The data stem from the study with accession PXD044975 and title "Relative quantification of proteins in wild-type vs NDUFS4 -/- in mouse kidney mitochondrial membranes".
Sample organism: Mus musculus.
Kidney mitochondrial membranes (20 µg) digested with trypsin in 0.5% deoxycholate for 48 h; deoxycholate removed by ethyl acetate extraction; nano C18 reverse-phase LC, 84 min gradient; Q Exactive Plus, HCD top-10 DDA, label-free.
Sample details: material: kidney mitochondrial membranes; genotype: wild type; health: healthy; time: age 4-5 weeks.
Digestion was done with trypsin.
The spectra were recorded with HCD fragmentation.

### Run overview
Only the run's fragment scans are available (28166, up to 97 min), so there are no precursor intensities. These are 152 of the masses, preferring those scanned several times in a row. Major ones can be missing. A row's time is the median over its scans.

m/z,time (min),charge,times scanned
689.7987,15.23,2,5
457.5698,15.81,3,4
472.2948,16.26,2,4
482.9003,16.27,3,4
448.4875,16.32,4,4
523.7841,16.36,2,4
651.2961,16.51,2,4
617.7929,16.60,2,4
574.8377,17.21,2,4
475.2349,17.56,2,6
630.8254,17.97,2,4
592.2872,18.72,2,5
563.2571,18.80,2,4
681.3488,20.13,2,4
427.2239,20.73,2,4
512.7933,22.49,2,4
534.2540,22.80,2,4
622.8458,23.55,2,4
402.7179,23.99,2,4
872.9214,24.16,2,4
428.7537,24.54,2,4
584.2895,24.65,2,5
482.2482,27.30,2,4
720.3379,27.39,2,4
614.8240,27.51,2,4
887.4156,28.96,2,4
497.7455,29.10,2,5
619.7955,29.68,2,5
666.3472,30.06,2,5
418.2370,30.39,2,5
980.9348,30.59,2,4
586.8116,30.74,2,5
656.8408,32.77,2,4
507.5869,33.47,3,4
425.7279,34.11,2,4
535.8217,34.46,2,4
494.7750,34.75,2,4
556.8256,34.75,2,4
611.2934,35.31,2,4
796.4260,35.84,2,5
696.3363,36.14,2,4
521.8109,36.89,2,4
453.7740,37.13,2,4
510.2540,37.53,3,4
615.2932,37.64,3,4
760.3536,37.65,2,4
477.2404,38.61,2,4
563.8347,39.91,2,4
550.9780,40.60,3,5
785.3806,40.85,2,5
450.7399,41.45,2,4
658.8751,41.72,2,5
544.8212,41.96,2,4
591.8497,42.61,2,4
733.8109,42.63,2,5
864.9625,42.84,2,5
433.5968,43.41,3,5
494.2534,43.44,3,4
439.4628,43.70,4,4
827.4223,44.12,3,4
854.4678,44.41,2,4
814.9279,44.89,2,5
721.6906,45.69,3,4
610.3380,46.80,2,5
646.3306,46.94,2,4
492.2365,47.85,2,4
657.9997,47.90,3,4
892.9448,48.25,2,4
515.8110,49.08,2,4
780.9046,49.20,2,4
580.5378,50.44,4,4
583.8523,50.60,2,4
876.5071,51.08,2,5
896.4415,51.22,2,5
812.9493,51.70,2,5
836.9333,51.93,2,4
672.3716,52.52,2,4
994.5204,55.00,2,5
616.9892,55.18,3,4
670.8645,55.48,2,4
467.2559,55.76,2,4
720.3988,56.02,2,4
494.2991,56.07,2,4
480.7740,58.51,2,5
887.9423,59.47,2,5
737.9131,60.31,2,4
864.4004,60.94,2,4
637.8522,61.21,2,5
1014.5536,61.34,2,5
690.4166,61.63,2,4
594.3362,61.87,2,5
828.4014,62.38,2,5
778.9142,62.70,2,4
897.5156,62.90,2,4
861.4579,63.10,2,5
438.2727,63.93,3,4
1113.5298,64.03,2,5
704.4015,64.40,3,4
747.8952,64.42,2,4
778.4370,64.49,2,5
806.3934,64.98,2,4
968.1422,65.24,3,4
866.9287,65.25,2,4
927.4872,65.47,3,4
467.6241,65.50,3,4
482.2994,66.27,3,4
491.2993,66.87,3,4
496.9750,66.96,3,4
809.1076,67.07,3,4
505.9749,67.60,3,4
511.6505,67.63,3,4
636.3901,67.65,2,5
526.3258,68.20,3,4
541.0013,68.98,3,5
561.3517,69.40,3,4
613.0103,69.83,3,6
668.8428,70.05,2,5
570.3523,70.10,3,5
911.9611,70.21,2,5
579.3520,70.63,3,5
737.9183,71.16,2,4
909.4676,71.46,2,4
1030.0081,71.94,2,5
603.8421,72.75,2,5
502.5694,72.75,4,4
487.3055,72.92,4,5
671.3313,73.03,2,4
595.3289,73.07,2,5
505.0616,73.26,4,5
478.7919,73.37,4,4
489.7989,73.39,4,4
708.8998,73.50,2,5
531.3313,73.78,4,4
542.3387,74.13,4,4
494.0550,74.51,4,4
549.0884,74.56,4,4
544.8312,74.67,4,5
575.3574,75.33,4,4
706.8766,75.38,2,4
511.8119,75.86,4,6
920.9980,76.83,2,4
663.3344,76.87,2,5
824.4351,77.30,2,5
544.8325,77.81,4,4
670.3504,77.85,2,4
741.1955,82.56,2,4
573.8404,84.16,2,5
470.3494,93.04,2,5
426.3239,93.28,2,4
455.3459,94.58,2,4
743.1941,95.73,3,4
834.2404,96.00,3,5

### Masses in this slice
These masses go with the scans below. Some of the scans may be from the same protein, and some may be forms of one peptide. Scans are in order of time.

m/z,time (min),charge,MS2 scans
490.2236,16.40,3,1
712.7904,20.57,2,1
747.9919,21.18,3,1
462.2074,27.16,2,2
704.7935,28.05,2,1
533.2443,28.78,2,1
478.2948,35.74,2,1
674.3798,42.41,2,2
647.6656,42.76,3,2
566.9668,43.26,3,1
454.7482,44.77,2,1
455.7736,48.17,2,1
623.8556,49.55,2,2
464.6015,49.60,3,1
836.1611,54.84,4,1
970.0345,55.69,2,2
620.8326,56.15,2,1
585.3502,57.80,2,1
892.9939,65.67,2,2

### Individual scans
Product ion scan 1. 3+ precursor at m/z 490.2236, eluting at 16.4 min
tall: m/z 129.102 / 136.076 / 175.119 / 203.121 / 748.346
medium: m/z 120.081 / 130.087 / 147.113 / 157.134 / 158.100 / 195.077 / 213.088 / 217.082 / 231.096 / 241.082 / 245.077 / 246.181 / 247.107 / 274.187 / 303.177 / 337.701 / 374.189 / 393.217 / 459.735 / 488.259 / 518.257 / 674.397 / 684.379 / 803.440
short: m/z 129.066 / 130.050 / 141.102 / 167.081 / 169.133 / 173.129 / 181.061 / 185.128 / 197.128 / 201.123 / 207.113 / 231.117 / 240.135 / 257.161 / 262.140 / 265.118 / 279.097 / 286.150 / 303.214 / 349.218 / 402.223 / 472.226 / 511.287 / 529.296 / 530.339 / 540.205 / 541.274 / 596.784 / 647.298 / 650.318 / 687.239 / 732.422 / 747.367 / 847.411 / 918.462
Proposed peptide: EEEYDEGSNLKR
Posterior probability: 0.99
Not ruled out: none in contention
Source protein: Malectin (Mlec, Q6ZQI3)
Labelled peaks:
- 136.08: immonium Y
- 175.12: y_1
- 674.40: y_6
- 393.22: y_7-H2O 2+
- 241.08: b_2-H2O
- 459.74: y_8 2+
- 337.70: y_6 2+
- 803.44: y_7
- 231.10: a_2
- 402.22: y_7 2+
- 918.46: y_8
- 303.21: y_2
- 541.27: y_9 2+
- 257.16: y_4-NH3 2+
- 596.78: y_10-H2O 2+
- 530.34: y_4

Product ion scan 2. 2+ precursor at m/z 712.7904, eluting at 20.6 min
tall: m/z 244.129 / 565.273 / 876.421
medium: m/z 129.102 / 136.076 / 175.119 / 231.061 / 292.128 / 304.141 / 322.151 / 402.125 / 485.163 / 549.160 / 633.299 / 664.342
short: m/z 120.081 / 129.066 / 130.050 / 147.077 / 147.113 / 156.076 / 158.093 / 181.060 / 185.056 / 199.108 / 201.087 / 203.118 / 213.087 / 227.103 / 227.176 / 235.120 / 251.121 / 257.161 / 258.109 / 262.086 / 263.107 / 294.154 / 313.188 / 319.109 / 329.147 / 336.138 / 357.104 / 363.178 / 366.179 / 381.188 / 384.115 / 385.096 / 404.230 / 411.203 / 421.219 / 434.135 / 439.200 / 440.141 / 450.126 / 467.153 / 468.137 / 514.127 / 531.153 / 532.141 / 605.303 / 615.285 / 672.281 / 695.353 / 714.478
Proposed peptide: DDGNM[Oxidation]PDVPSHPQ
Posterior probability: 0.99
Not ruled out: none in contention
Source protein: NADH dehydrogenase [ubiquinone] 1 alpha subcomplex subunit 3 (Ndufa3, Q9CQ91)
Labelled peaks:
- 244.13: y_2
- 565.27: y_5
- 876.42: y_8
- 633.30: internal PDVPSH
- 664.34: y_6
- 402.13: b_4
- 322.15: internal PSH
- 231.06: b_2
- 304.14: internal PSH-H2O
- 485.16: b_5-CH4SO
- 549.16: b_5
- 147.08: y_1
- 381.19: y_3
- 384.12: b_4-H2O
- 363.18: y_3-H2O
- 213.09: internal PD
- 235.12: internal HP
- 421.22: internal VPSH
- 531.15: b_5-H2O
- 227.10: y_2-NH3
- 129.07: y_1-H2O
- 262.09: internal NM[Oxidation]
- 385.10: b_4-NH3
- 319.11: internal GNM[Oxidation]
- 130.05: y_1-NH3
- 434.14: internal DGNM[Oxidation]

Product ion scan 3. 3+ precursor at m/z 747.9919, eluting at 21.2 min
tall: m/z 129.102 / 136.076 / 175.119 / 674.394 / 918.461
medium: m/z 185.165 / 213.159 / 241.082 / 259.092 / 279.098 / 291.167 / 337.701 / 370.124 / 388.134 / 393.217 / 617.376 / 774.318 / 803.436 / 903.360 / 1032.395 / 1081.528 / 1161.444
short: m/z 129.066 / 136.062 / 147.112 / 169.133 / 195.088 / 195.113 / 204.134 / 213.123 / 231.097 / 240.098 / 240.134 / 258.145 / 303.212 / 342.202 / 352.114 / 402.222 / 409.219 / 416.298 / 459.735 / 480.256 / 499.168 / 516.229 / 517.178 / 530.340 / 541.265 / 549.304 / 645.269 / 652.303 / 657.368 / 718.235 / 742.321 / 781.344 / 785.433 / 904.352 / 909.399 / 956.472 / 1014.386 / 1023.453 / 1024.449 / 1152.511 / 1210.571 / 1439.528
Compared with scan 1, the neutral mass is about 773.30 Da heavier. The peaks in common include that scan's y_4, y_6, y_6 2+, y_7, y_7 2+, y_8, y_8 2+ and y_9 2+.
Proposed peptide: KEEEEEEEEYDEGSNLKR
Posterior probability: 0.99
Not ruled out: none in contention
Source protein: Malectin (Mlec, Q6ZQI3)
Labelled peaks:
- 136.08: immonium Y
- 674.39: y_6
- 175.12: y_1
- 918.46: y_8
- 803.44: y_7
- 241.08: internal EE-H2O
- 259.09: internal EE
- 1081.53: y_9
- 1161.44: b_9
- 1032.40: b_8
- 393.22: y_7-H2O 2+
- 903.36: b_7
- 337.70: y_6 2+
- 370.12: internal EEE-H2O
- 279.10: internal YD
- 617.38: y_5
- 388.13: internal EEE
- 774.32: b_6
- 303.21: y_2
- 240.13: b_2-H2O
- 530.34: y_4
- 402.22: y_7 2+
- 645.27: b_5
- 231.10: internal EE-CO
- 1210.57: y_10
- 459.74: y_8 2+
- 742.32: parent-NH3 3+
- 517.18: internal EEEE
- 1014.39: b_8-H2O
- 416.30: y_3
- 785.43: y_7-H2O
- 258.15: b_2
- 657.37: y_6-NH3
- 516.23: b_4
- 541.27: y_9 2+
- 1439.53: b_11

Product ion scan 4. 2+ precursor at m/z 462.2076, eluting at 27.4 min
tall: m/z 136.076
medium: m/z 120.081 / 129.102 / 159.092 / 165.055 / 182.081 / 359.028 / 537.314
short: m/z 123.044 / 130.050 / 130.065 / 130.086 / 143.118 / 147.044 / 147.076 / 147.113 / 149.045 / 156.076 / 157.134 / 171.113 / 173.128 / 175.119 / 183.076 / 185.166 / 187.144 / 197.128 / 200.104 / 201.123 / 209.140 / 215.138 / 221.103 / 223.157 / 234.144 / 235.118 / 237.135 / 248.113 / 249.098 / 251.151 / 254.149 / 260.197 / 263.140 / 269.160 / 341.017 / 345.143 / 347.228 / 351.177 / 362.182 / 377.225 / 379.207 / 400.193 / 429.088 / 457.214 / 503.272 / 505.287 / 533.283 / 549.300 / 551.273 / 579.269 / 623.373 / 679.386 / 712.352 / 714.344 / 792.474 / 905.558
Proposed peptide: HVGGPMYY
Posterior probability: 0.50
Not ruled out: something unlisted - 0.50
Source protein: Peroxisomal bifunctional enzyme (Ehhadh, Q9DBM2), if the peptide is right
Labelled peaks:
- 136.08: immonium Y
- 182.08: y_1
- 579.27: b_6
- 351.18: b_4
- 237.14: b_2
- 209.14: a_2
- 551.27: a_6
- 345.14: y_2

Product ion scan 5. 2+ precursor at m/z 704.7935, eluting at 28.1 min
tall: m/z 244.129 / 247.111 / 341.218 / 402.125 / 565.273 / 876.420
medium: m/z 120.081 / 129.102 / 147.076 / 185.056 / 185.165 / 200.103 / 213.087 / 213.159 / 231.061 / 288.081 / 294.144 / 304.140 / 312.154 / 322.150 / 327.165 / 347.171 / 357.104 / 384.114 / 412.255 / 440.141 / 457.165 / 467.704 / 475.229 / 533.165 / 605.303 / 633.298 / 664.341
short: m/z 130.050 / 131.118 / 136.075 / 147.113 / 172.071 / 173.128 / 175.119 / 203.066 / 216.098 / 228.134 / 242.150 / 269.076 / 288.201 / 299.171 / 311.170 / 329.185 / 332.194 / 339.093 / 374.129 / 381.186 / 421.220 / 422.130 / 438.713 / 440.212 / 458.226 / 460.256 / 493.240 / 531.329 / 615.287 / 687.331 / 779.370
Compared with scan 2, the neutral mass is about 15.99 Da lighter. Shared peaks include scan 2's b_2, b_4, y_1, y_2, y_3, y_5, y_6 and y_8. Shifted by that mass: scan 2's b_5 to 533.17.
Proposed peptide: DDGNMPDVPSHPQ
Posterior probability: 0.99
Not ruled out: none in contention
Source protein: NADH dehydrogenase [ubiquinone] 1 alpha subcomplex subunit 3 (Ndufa3, Q9CQ91)
Labelled peaks:
- 876.42: y_8
- 565.27: y_5
- 402.13: b_4
- 244.13: y_2
- 231.06: b_2
- 633.30: internal PDVPSH
- 147.08: y_1
- 664.34: y_6
- 533.17: b_5
- 322.15: internal PSH
- 304.14: internal PSH-H2O
- 384.11: b_4-H2O
- 288.08: b_3
- 312.15: internal PDV
- 381.19: y_3
- 438.71: y_8 2+
- 203.07: a_2
- 421.22: internal VPSH
- 130.05: y_1-NH3
- 779.37: y_7
- 374.13: a_4

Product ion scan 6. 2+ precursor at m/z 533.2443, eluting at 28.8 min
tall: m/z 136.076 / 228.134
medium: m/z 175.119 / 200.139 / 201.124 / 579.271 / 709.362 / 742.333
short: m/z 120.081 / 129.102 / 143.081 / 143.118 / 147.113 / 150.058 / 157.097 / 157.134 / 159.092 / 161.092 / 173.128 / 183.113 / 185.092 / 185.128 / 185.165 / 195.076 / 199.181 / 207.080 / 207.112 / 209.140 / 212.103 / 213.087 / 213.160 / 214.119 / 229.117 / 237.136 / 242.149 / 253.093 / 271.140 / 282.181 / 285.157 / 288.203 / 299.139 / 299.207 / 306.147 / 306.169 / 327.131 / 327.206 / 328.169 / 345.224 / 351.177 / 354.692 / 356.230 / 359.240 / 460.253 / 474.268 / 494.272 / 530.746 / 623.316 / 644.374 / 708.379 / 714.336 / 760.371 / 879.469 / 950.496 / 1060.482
Proposed peptide: HVGGPMYYAA
Posterior probability: 0.75
Not ruled out: something unlisted - 0.25
Source protein: Peroxisomal bifunctional enzyme (Ehhadh, Q9DBM2), if the peptide is right
Labelled peaks:
- 136.08: immonium Y
- 742.33: b_7
- 579.27: b_6
- 161.09: y_2
- 714.34: a_7
- 306.15: y_3-H2O
- 212.10: internal GGP
- 237.14: b_2
- 143.08: y_2-H2O
- 214.12: internal VGG
- 351.18: b_4
- 209.14: a_2

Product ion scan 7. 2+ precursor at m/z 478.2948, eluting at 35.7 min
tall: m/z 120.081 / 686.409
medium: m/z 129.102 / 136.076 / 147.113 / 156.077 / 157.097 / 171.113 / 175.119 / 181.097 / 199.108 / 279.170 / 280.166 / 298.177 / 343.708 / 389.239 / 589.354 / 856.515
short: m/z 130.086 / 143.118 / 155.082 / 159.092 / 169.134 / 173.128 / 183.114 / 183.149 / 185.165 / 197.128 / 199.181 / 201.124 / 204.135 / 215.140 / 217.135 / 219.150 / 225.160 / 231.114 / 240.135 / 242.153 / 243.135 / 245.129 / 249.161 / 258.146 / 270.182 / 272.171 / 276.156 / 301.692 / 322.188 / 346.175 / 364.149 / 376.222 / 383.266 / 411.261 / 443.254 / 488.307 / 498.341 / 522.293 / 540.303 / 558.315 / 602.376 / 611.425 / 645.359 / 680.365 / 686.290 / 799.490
Proposed peptide: VGLPTVLEK
Posterior probability: 0.99
Not ruled out: none in contention
Source protein: Peroxisomal bifunctional enzyme (Ehhadh, Q9DBM2)
Labelled peaks:
- 686.41: y_6
- 343.71: y_6 2+
- 129.10: a_2
- 389.24: y_3
- 280.17: internal PTV-H2O
- 298.18: internal PTV
- 157.10: b_2
- 589.35: y_5
- 147.11: y_1
- 856.52: y_8
- 130.09: y_1-NH3
- 540.30: internal PTVLE
- 276.16: y_2
- 488.31: y_4
- 411.26: internal LPTV
- 270.18: b_3
- 258.15: y_2-H2O
- 799.49: y_7

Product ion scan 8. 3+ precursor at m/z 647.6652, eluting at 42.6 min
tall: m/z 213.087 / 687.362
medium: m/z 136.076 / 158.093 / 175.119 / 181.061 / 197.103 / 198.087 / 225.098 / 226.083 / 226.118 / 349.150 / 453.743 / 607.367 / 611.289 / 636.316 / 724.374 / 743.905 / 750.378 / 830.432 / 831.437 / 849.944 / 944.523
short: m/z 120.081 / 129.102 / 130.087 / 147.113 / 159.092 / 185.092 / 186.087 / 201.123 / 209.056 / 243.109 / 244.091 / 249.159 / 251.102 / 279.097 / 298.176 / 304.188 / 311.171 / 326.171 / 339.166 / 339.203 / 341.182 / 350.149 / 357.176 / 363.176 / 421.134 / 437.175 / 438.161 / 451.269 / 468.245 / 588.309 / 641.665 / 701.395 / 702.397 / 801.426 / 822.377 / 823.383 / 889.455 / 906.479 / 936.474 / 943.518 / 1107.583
Proposed peptide: QNPDIPQLEPSDYLRR
Posterior probability: 0.99
Not ruled out: none in contention
Source protein: Peroxisomal bifunctional enzyme (Ehhadh, Q9DBM2)
Labelled peaks:
- 687.36: y_11 2+
- 213.09: internal PD
- 136.08: immonium Y
- 849.94: y_14 2+
- 743.91: y_12 2+
- 175.12: y_1
- 226.12: internal PQ
- 226.08: b_2-NH3
- 225.10: b_2-H2O
- 453.74: y_7 2+
- 158.09: y_1-NH3
- 607.37: y_4
- 243.11: b_2
- 438.16: b_4-NH3
- 468.25: internal PQLE
- 251.10: internal DY-CO
- 339.20: internal IPQ
- 641.67: parent-H2O 3+
- 304.19: y_4 2+
- 279.10: internal DY
- 185.09: internal PS
- 326.17: internal PDI
- 437.18: b_4-H2O

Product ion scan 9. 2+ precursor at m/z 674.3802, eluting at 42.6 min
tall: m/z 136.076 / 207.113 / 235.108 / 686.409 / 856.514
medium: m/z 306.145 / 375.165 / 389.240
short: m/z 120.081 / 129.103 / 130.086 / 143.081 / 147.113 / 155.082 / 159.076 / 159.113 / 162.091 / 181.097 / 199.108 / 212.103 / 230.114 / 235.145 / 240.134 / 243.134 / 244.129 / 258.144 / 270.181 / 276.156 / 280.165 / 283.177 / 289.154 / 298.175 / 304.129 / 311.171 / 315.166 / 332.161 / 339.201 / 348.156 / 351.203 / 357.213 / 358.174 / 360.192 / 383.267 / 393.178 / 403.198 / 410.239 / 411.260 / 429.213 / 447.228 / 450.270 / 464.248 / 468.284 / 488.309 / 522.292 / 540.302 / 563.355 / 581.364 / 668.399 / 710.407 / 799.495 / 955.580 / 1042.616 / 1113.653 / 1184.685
Compared with scan 7, this peptide measures about 392.17 Da heavier. Recurring here: that scan's y_1, y_2, y_3, y_4, y_6, y_7 and y_8.
Proposed peptide: YAASVGLPTVLEK
Posterior probability: 0.99
Not ruled out: none in contention
Source protein: Peroxisomal bifunctional enzyme (Ehhadh, Q9DBM2)
Labelled peaks:
- 235.11: b_2
- 136.08: immonium Y
- 207.11: a_2
- 686.41: y_6
- 856.51: y_8
- 375.17: b_4-H2O
- 306.15: b_3
- 389.24: y_3
- 1113.65: y_11
- 955.58: y_9
- 1042.62: y_10
- 411.26: internal LPTV
- 298.18: internal PTV
- 280.17: internal PTV-H2O
- 799.50: y_7
- 540.30: internal PTVLE
- 147.11: y_1
- 488.31: y_4
- 258.14: y_2-H2O
- 212.10: internal AAS-H2O
- 159.08: internal AS
- 276.16: y_2
- 181.10: internal PT-H2O
- 129.10: y_1-H2O
- 199.11: internal PT
- 668.40: y_6-H2O
- 393.18: b_4
- 130.09: y_1-NH3
- 244.13: internal SVG
- 230.11: internal AAS
- 315.17: internal ASVG
- 270.18: internal VGL
- 357.21: internal SVGL
- 243.13: internal LE
- 143.08: internal AA
- 1184.69: y_12

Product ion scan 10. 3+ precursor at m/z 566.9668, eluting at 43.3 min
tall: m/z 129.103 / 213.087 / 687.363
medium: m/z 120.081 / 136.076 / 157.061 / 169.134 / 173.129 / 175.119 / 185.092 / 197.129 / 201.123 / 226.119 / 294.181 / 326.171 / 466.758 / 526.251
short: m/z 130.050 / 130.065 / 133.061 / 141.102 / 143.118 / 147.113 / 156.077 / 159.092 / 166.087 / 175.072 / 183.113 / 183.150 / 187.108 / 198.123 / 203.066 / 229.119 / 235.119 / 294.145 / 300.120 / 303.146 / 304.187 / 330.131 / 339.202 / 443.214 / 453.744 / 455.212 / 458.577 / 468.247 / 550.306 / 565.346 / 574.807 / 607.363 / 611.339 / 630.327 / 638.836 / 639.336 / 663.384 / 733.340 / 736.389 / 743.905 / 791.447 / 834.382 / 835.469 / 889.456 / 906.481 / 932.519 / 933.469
Against scan 8, this peptide measures about 242.10 Da lighter. Shared peaks include that scan's y_1, y_4, y_4 2+, y_7 2+, y_11 2+ and y_12 2+.
Proposed peptide: PDIPQLEPSDYLRR
Posterior probability: 0.99
Not ruled out: none in contention
Source protein: Peroxisomal bifunctional enzyme (Ehhadh, Q9DBM2)
Labelled peaks:
- 213.09: b_2
- 687.36: y_11 2+
- 185.09: a_2
- 175.12: y_1
- 136.08: immonium Y
- 326.17: b_3
- 453.74: y_7 2+
- 339.20: internal IPQ
- 607.36: y_4
- 574.81: y_9 2+
- 468.25: internal PQLE
- 906.48: y_7
- 458.58: y_11 3+
- 889.46: y_7-NH3
- 304.19: y_4 2+
- 743.91: y_12 2+
- 300.12: internal PSD
- 630.33: y_10-NH3 2+
- 638.84: y_10 2+

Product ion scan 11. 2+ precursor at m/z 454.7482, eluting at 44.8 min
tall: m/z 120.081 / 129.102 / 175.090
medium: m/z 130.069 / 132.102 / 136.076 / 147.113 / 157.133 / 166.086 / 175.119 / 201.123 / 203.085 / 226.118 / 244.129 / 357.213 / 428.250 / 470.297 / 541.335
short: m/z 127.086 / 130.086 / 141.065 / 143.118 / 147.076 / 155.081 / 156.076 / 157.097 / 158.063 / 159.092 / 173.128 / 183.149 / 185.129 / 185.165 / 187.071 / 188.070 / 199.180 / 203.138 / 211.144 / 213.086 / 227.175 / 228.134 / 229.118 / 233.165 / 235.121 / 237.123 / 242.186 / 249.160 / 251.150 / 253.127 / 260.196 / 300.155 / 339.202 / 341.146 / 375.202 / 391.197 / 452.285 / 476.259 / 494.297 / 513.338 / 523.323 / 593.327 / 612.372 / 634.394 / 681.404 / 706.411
Proposed peptide: MALDKIAF
Posterior probability: 0.55
Not ruled out: something unlisted - 0.45
Source protein: Angiotensin-converting enzyme (Ace, P09470), if the peptide is right
Labelled peaks:
- 120.08: immonium F
- 175.09: a_2
- 166.09: y_1
- 203.09: b_2
- 470.30: internal LDKI
- 357.21: internal LDK
- 428.25: internal ALDK
- 593.33: y_5
- 237.12: y_2
- 706.41: y_6
- 300.16: internal ALD

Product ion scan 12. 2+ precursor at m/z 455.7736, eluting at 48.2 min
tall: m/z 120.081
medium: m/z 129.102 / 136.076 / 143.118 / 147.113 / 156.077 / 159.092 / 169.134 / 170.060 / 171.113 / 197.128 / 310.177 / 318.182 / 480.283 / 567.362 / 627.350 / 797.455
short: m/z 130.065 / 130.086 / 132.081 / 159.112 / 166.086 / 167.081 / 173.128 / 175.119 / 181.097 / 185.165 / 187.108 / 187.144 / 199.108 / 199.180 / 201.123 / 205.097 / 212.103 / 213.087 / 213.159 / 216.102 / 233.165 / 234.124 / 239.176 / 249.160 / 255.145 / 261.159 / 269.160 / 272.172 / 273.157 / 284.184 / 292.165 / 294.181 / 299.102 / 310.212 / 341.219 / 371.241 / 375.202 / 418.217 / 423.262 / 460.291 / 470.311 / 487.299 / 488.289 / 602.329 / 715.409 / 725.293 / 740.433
Proposed peptide: LGLFGLYK
Posterior probability: 0.99
Not ruled out: none in contention
Source protein: Electrogenic aspartate/glutamate antiporter SLC25A12, mitochondrial (Slc25a12, Q8BH59)
Labelled peaks:
- 120.08: immonium F
- 136.08: immonium Y
- 310.18: y_2
- 797.46: y_7
- 129.10: y_1-H2O
- 627.35: y_5
- 480.28: y_4
- 318.18: internal GLF
- 147.11: y_1
- 143.12: a_2
- 171.11: b_2
- 130.09: y_1-NH3
- 375.20: internal GLFG
- 460.29: a_5
- 740.43: y_6
- 292.17: y_2-H2O
- 488.29: b_5
- 423.26: y_3

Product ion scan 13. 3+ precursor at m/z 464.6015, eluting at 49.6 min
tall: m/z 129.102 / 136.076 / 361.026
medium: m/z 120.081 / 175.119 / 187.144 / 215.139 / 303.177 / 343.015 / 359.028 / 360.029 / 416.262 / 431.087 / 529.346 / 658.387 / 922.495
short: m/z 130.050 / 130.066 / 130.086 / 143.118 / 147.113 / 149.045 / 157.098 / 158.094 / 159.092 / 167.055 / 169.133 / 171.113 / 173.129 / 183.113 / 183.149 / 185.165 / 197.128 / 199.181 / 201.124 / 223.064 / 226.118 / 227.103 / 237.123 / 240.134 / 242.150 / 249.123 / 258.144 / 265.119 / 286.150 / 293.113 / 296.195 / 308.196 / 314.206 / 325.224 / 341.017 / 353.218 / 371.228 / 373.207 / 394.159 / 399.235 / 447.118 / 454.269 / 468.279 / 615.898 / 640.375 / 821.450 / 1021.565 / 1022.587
Proposed peptide: GVTLVTYELLQR
Posterior probability: 0.99
Not ruled out: none in contention
Source protein: Electrogenic aspartate/glutamate antiporter SLC25A12, mitochondrial (Slc25a12, Q8BH59)
Labelled peaks:
- 129.10: a_2
- 136.08: immonium Y
- 187.14: internal TL-CO
- 416.26: y_3
- 529.35: y_4
- 175.12: y_1
- 215.14: internal TL
- 303.18: y_2
- 658.39: y_5
- 922.50: y_7
- 258.14: b_3
- 286.15: y_2-NH3
- 237.12: internal TY-CO
- 201.12: internal VT
- 157.10: b_2
- 265.12: internal TY
- 240.13: b_3-H2O
- 821.45: y_6
- 1021.57: y_8
- 353.22: b_4-H2O
- 293.11: internal YE
- 242.15: internal LQ
- 640.38: y_5-H2O
- 197.13: internal TL-H2O
- 399.24: y_3-NH3
- 173.13: internal VT-CO
- 394.16: internal TYE
- 183.11: internal VT-H2O
- 158.09: y_1-NH3
- 314.21: internal VTL
- 371.23: b_4
- 296.20: internal VTL-H2O

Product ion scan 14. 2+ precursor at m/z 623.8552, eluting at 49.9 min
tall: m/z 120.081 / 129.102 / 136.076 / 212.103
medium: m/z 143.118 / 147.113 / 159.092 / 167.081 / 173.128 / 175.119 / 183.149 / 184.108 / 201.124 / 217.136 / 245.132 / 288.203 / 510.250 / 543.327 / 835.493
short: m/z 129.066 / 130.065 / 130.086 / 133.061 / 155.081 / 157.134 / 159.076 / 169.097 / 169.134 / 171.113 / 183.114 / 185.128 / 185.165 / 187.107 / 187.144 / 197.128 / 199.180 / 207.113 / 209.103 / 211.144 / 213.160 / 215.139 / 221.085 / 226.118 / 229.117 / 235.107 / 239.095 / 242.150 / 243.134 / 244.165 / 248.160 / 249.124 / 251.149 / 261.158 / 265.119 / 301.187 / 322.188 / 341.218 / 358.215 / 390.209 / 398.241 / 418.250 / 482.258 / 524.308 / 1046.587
Proposed peptide: SLPNPITYLTK
Posterior probability: 0.99
Not ruled out: none in contention
Source protein: NADH dehydrogenase [ubiquinone] 1 beta subcomplex subunit 10 (Ndufb10, Q9DCS9)
Labelled peaks:
- 136.08: immonium Y
- 129.10: y_1-H2O
- 173.13: a_2
- 835.49: y_7
- 147.11: y_1
- 201.12: b_2
- 130.09: y_1-NH3
- 418.25: y_7 2+
- 524.31: y_4
- 183.11: b_2-H2O
- 248.16: y_2
- 1046.59: y_9

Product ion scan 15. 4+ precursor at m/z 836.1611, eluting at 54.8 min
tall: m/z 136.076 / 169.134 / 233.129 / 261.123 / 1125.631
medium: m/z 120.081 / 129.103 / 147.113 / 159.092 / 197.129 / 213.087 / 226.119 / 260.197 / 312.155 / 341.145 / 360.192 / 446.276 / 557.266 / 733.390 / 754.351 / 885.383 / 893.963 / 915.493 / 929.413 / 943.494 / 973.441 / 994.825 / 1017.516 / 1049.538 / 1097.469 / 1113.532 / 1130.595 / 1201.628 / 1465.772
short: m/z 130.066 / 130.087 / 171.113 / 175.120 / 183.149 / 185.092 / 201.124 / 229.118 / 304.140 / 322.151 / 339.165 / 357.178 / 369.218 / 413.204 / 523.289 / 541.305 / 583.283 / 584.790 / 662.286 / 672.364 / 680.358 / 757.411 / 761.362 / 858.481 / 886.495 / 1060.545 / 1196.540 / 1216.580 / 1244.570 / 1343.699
Proposed peptide: YPVPVRDDGNMPDVPSHPQDPLGPSLDWLK
Posterior probability: 0.90
Not ruled out: none in contention
Source protein: NADH dehydrogenase [ubiquinone] 1 alpha subcomplex subunit 3 (Ndufa3, Q9CQ91)
Labelled peaks:
- 261.12: b_2
- 136.08: immonium Y
- 233.13: a_2
- 169.13: internal PV-CO
- 1125.63: y_10
- 159.09: immonium W
- 1049.54: y_19 2+
- 994.83: y_27 3+
- 213.09: internal PD
- 1113.53: b_10
- 197.13: internal PV
- 943.49: y_17 2+
- 893.96: y_16 2+
- 360.19: b_3
- 446.28: y_3
- 1465.77: y_13
- 129.10: y_1-H2O
- 147.11: y_1
- 557.27: b_10 2+
- 915.49: y_8
- 341.15: internal PQD
- 260.20: y_2
- 733.39: y_13 2+
- 312.16: internal PDV
- 226.12: internal PQ
- 858.48: y_7
- 662.29: internal PSHPQD
- 130.09: y_1-NH3
- 201.12: internal SL
- 185.09: internal PS
- 583.28: internal PVRDD
- 1244.57: b_11
- 229.12: internal LD
- 1216.58: a_11
- 413.20: internal PSLD
- 322.15: internal PSH
- 304.14: internal PSH-H2O
- 171.11: internal LG

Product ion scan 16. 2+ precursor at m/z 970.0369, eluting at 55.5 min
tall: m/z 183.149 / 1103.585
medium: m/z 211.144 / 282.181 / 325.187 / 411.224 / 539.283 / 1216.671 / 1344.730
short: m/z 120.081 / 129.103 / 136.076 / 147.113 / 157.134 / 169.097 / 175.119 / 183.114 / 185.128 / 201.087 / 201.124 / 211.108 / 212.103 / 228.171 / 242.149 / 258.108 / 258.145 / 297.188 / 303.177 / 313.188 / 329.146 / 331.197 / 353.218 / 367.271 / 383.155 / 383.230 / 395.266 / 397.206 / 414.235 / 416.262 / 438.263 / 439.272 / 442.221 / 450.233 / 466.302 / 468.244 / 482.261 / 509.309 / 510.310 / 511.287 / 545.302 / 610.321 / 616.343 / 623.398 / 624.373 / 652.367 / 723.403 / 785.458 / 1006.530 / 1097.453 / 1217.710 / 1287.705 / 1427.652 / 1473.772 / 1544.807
Proposed peptide: IAPLAEGALPYNLAELQR
Posterior probability: 0.99
Not ruled out: none in contention
Source protein: Electrogenic aspartate/glutamate antiporter SLC25A12, mitochondrial (Slc25a12, Q8BH59)
Labelled peaks:
- 1103.59: y_9
- 183.15: internal PL-CO
- 282.18: b_3
- 211.14: internal PL
- 411.22: internal PLAE
- 1344.73: y_12
- 539.28: internal PLAEGA
- 1216.67: y_10
- 175.12: y_1
- 652.37: b_7
- 723.40: b_8
- 1473.77: y_13
- 416.26: y_3
- 624.37: a_7
- 353.22: internal APLA
- 1544.81: y_14
- 468.24: internal PLAEG
- 329.15: internal AEGA
- 616.34: y_5
- 185.13: b_2
- 1287.71: y_11
- 395.27: b_4
- 136.08: immonium Y
- 258.11: internal AEG
- 157.13: a_2
- 303.18: y_2
- 169.10: internal AP
- 367.27: a_4
- 545.30: y_4
- 242.15: internal LQ
- 201.09: internal AE
- 466.30: b_5
- 1006.53: y_8

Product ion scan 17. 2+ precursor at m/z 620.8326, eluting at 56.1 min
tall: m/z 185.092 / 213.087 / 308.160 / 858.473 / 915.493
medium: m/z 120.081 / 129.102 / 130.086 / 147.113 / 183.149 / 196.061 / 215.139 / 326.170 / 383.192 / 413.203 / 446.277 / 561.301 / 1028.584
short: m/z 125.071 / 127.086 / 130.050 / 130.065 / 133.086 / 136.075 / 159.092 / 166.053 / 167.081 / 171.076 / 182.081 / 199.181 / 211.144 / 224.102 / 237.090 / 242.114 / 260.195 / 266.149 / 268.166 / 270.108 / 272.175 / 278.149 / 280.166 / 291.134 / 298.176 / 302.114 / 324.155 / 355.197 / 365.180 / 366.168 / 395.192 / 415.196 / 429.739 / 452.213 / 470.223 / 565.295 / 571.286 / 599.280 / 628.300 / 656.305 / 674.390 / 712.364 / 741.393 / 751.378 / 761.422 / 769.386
Relative to scan 15, this peptide measures about 2100.96 Da lighter. The peaks in common include scan 15's y_1, y_2, y_3, y_7 and y_8.
Proposed peptide: DPLGPSLDWLK
Posterior probability: 0.99
Not ruled out: none in contention
Source protein: NADH dehydrogenase [ubiquinone] 1 alpha subcomplex subunit 3 (Ndufa3, Q9CQ91)
Labelled peaks:
- 185.09: a_2
- 915.49: y_8
- 213.09: b_2
- 858.47: y_7
- 308.16: b_3-H2O
- 326.17: b_3
- 446.28: y_3
- 383.19: b_4
- 413.20: internal PSLD
- 183.15: internal PL-CO
- 147.11: y_1
- 561.30: y_4
- 1028.58: y_9
- 129.10: y_1-H2O
- 130.09: y_1-NH3
- 761.42: y_6
- 260.20: y_2
- 599.28: internal PSLDW
- 429.74: y_7 2+
- 159.09: immonium W
- 211.14: internal PL
- 674.39: y_5
- 365.18: b_4-H2O
- 298.18: a_3
- 302.11: internal DW
- 268.17: internal PLG
- 415.20: internal LDW
- 242.11: internal GPS
- 224.10: internal GPS-H2O
- 355.20: a_4
- 712.36: internal PSLDWL

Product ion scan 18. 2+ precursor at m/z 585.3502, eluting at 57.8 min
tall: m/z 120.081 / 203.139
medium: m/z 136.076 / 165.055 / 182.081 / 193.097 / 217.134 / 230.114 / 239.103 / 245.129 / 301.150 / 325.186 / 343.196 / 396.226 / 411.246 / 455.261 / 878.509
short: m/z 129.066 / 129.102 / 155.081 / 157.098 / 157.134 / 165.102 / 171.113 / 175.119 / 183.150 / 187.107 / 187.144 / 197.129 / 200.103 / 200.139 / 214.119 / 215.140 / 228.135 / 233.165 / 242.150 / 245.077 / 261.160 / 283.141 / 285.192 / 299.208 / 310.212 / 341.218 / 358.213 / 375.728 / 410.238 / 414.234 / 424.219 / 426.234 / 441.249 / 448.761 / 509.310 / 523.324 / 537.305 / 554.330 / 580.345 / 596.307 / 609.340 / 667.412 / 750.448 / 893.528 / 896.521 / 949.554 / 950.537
Proposed peptide: VGGINLLTAGALA
Posterior probability: 0.99
Not ruled out: none in contention
Source protein: Electrogenic aspartate/glutamate antiporter SLC25A12, mitochondrial (Slc25a12, Q8BH59)
Labelled peaks:
- 203.14: y_2
- 878.51: b_10-H2O
- 896.52: b_10
- 129.10: a_2
- 554.33: b_6
- 424.22: b_5-NH3
- 750.45: b_8-H2O
- 667.41: b_7
- 441.25: b_5
- 537.31: b_6-NH3
- 214.12: b_3
- 950.54: b_11-NH3
- 949.55: b_11-H2O
- 157.10: b_2

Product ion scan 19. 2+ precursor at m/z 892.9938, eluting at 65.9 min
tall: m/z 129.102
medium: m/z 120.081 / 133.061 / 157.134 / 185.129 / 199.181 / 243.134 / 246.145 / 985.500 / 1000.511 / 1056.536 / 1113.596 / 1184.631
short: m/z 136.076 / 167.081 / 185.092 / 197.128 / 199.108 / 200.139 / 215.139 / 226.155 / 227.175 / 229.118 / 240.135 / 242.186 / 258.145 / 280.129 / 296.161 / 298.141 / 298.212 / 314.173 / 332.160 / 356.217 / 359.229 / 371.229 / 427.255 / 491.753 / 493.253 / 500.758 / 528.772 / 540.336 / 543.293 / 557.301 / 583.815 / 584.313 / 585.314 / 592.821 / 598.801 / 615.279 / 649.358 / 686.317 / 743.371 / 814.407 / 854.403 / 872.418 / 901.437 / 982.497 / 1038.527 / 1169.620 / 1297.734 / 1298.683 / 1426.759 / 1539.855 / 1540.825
Proposed peptide: unknown

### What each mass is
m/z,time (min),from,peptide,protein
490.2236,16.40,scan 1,EEEYDEGSNLKR,Mlec
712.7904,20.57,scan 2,DDGNM[Oxidation]PDVPSHPQ,Ndufa3
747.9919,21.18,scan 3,KEEEEEEEEYDEGSNLKR,Mlec
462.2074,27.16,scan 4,HVGGPMYY (only a guess),"Ehhadh, if the peptide is right"
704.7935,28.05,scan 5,DDGNMPDVPSHPQ,Ndufa3
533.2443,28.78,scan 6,HVGGPMYYAA (uncertain),"Ehhadh, if the peptide is right"
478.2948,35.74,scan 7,VGLPTVLEK,Ehhadh
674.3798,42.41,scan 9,YAASVGLPTVLEK,Ehhadh
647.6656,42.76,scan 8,QNPDIPQLEPSDYLRR,Ehhadh
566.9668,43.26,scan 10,PDIPQLEPSDYLRR,Ehhadh
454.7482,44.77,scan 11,MALDKIAF (uncertain),"Ace, if the peptide is right"
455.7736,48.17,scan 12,LGLFGLYK,Slc25a12
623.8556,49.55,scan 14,SLPNPITYLTK,Ndufb10
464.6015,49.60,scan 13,GVTLVTYELLQR,Slc25a12
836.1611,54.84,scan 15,YPVPVRDDGNMPDVPSHPQDPLGPSLDWLK,Ndufa3
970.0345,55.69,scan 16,IAPLAEGALPYNLAELQR,Slc25a12
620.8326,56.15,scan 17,DPLGPSLDWLK,Ndufa3
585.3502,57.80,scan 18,VGGINLLTAGALA,Slc25a12
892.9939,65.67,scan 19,no label,-

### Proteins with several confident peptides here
- Scans 1 and 3: 2 peptides of Malectin (Mlec, Q6ZQI3). These scans cover residues 229-246 of its 291 residues.
- Scans 2, 5, 15 and 17: 3 peptides of NADH dehydrogenase [ubiquinone] 1 alpha subcomplex subunit 3 (Ndufa3, Q9CQ91). These scans cover residues 53-82 of its 84 residues.
- Scans 7, 8, 9 and 10: 4 peptides of Peroxisomal bifunctional enzyme (Ehhadh, Q9DBM2). These scans cover residues 661-673 and 680-695 of its 718 residues. Scans 4 and 6 may belong here too.
- Scans 12, 13, 16 and 18: 4 peptides of Electrogenic aspartate/glutamate antiporter SLC25A12, mitochondrial (Slc25a12, Q8BH59). These scans cover residues 292-309, 475-482, 516-528 and 592-603 of its 677 residues.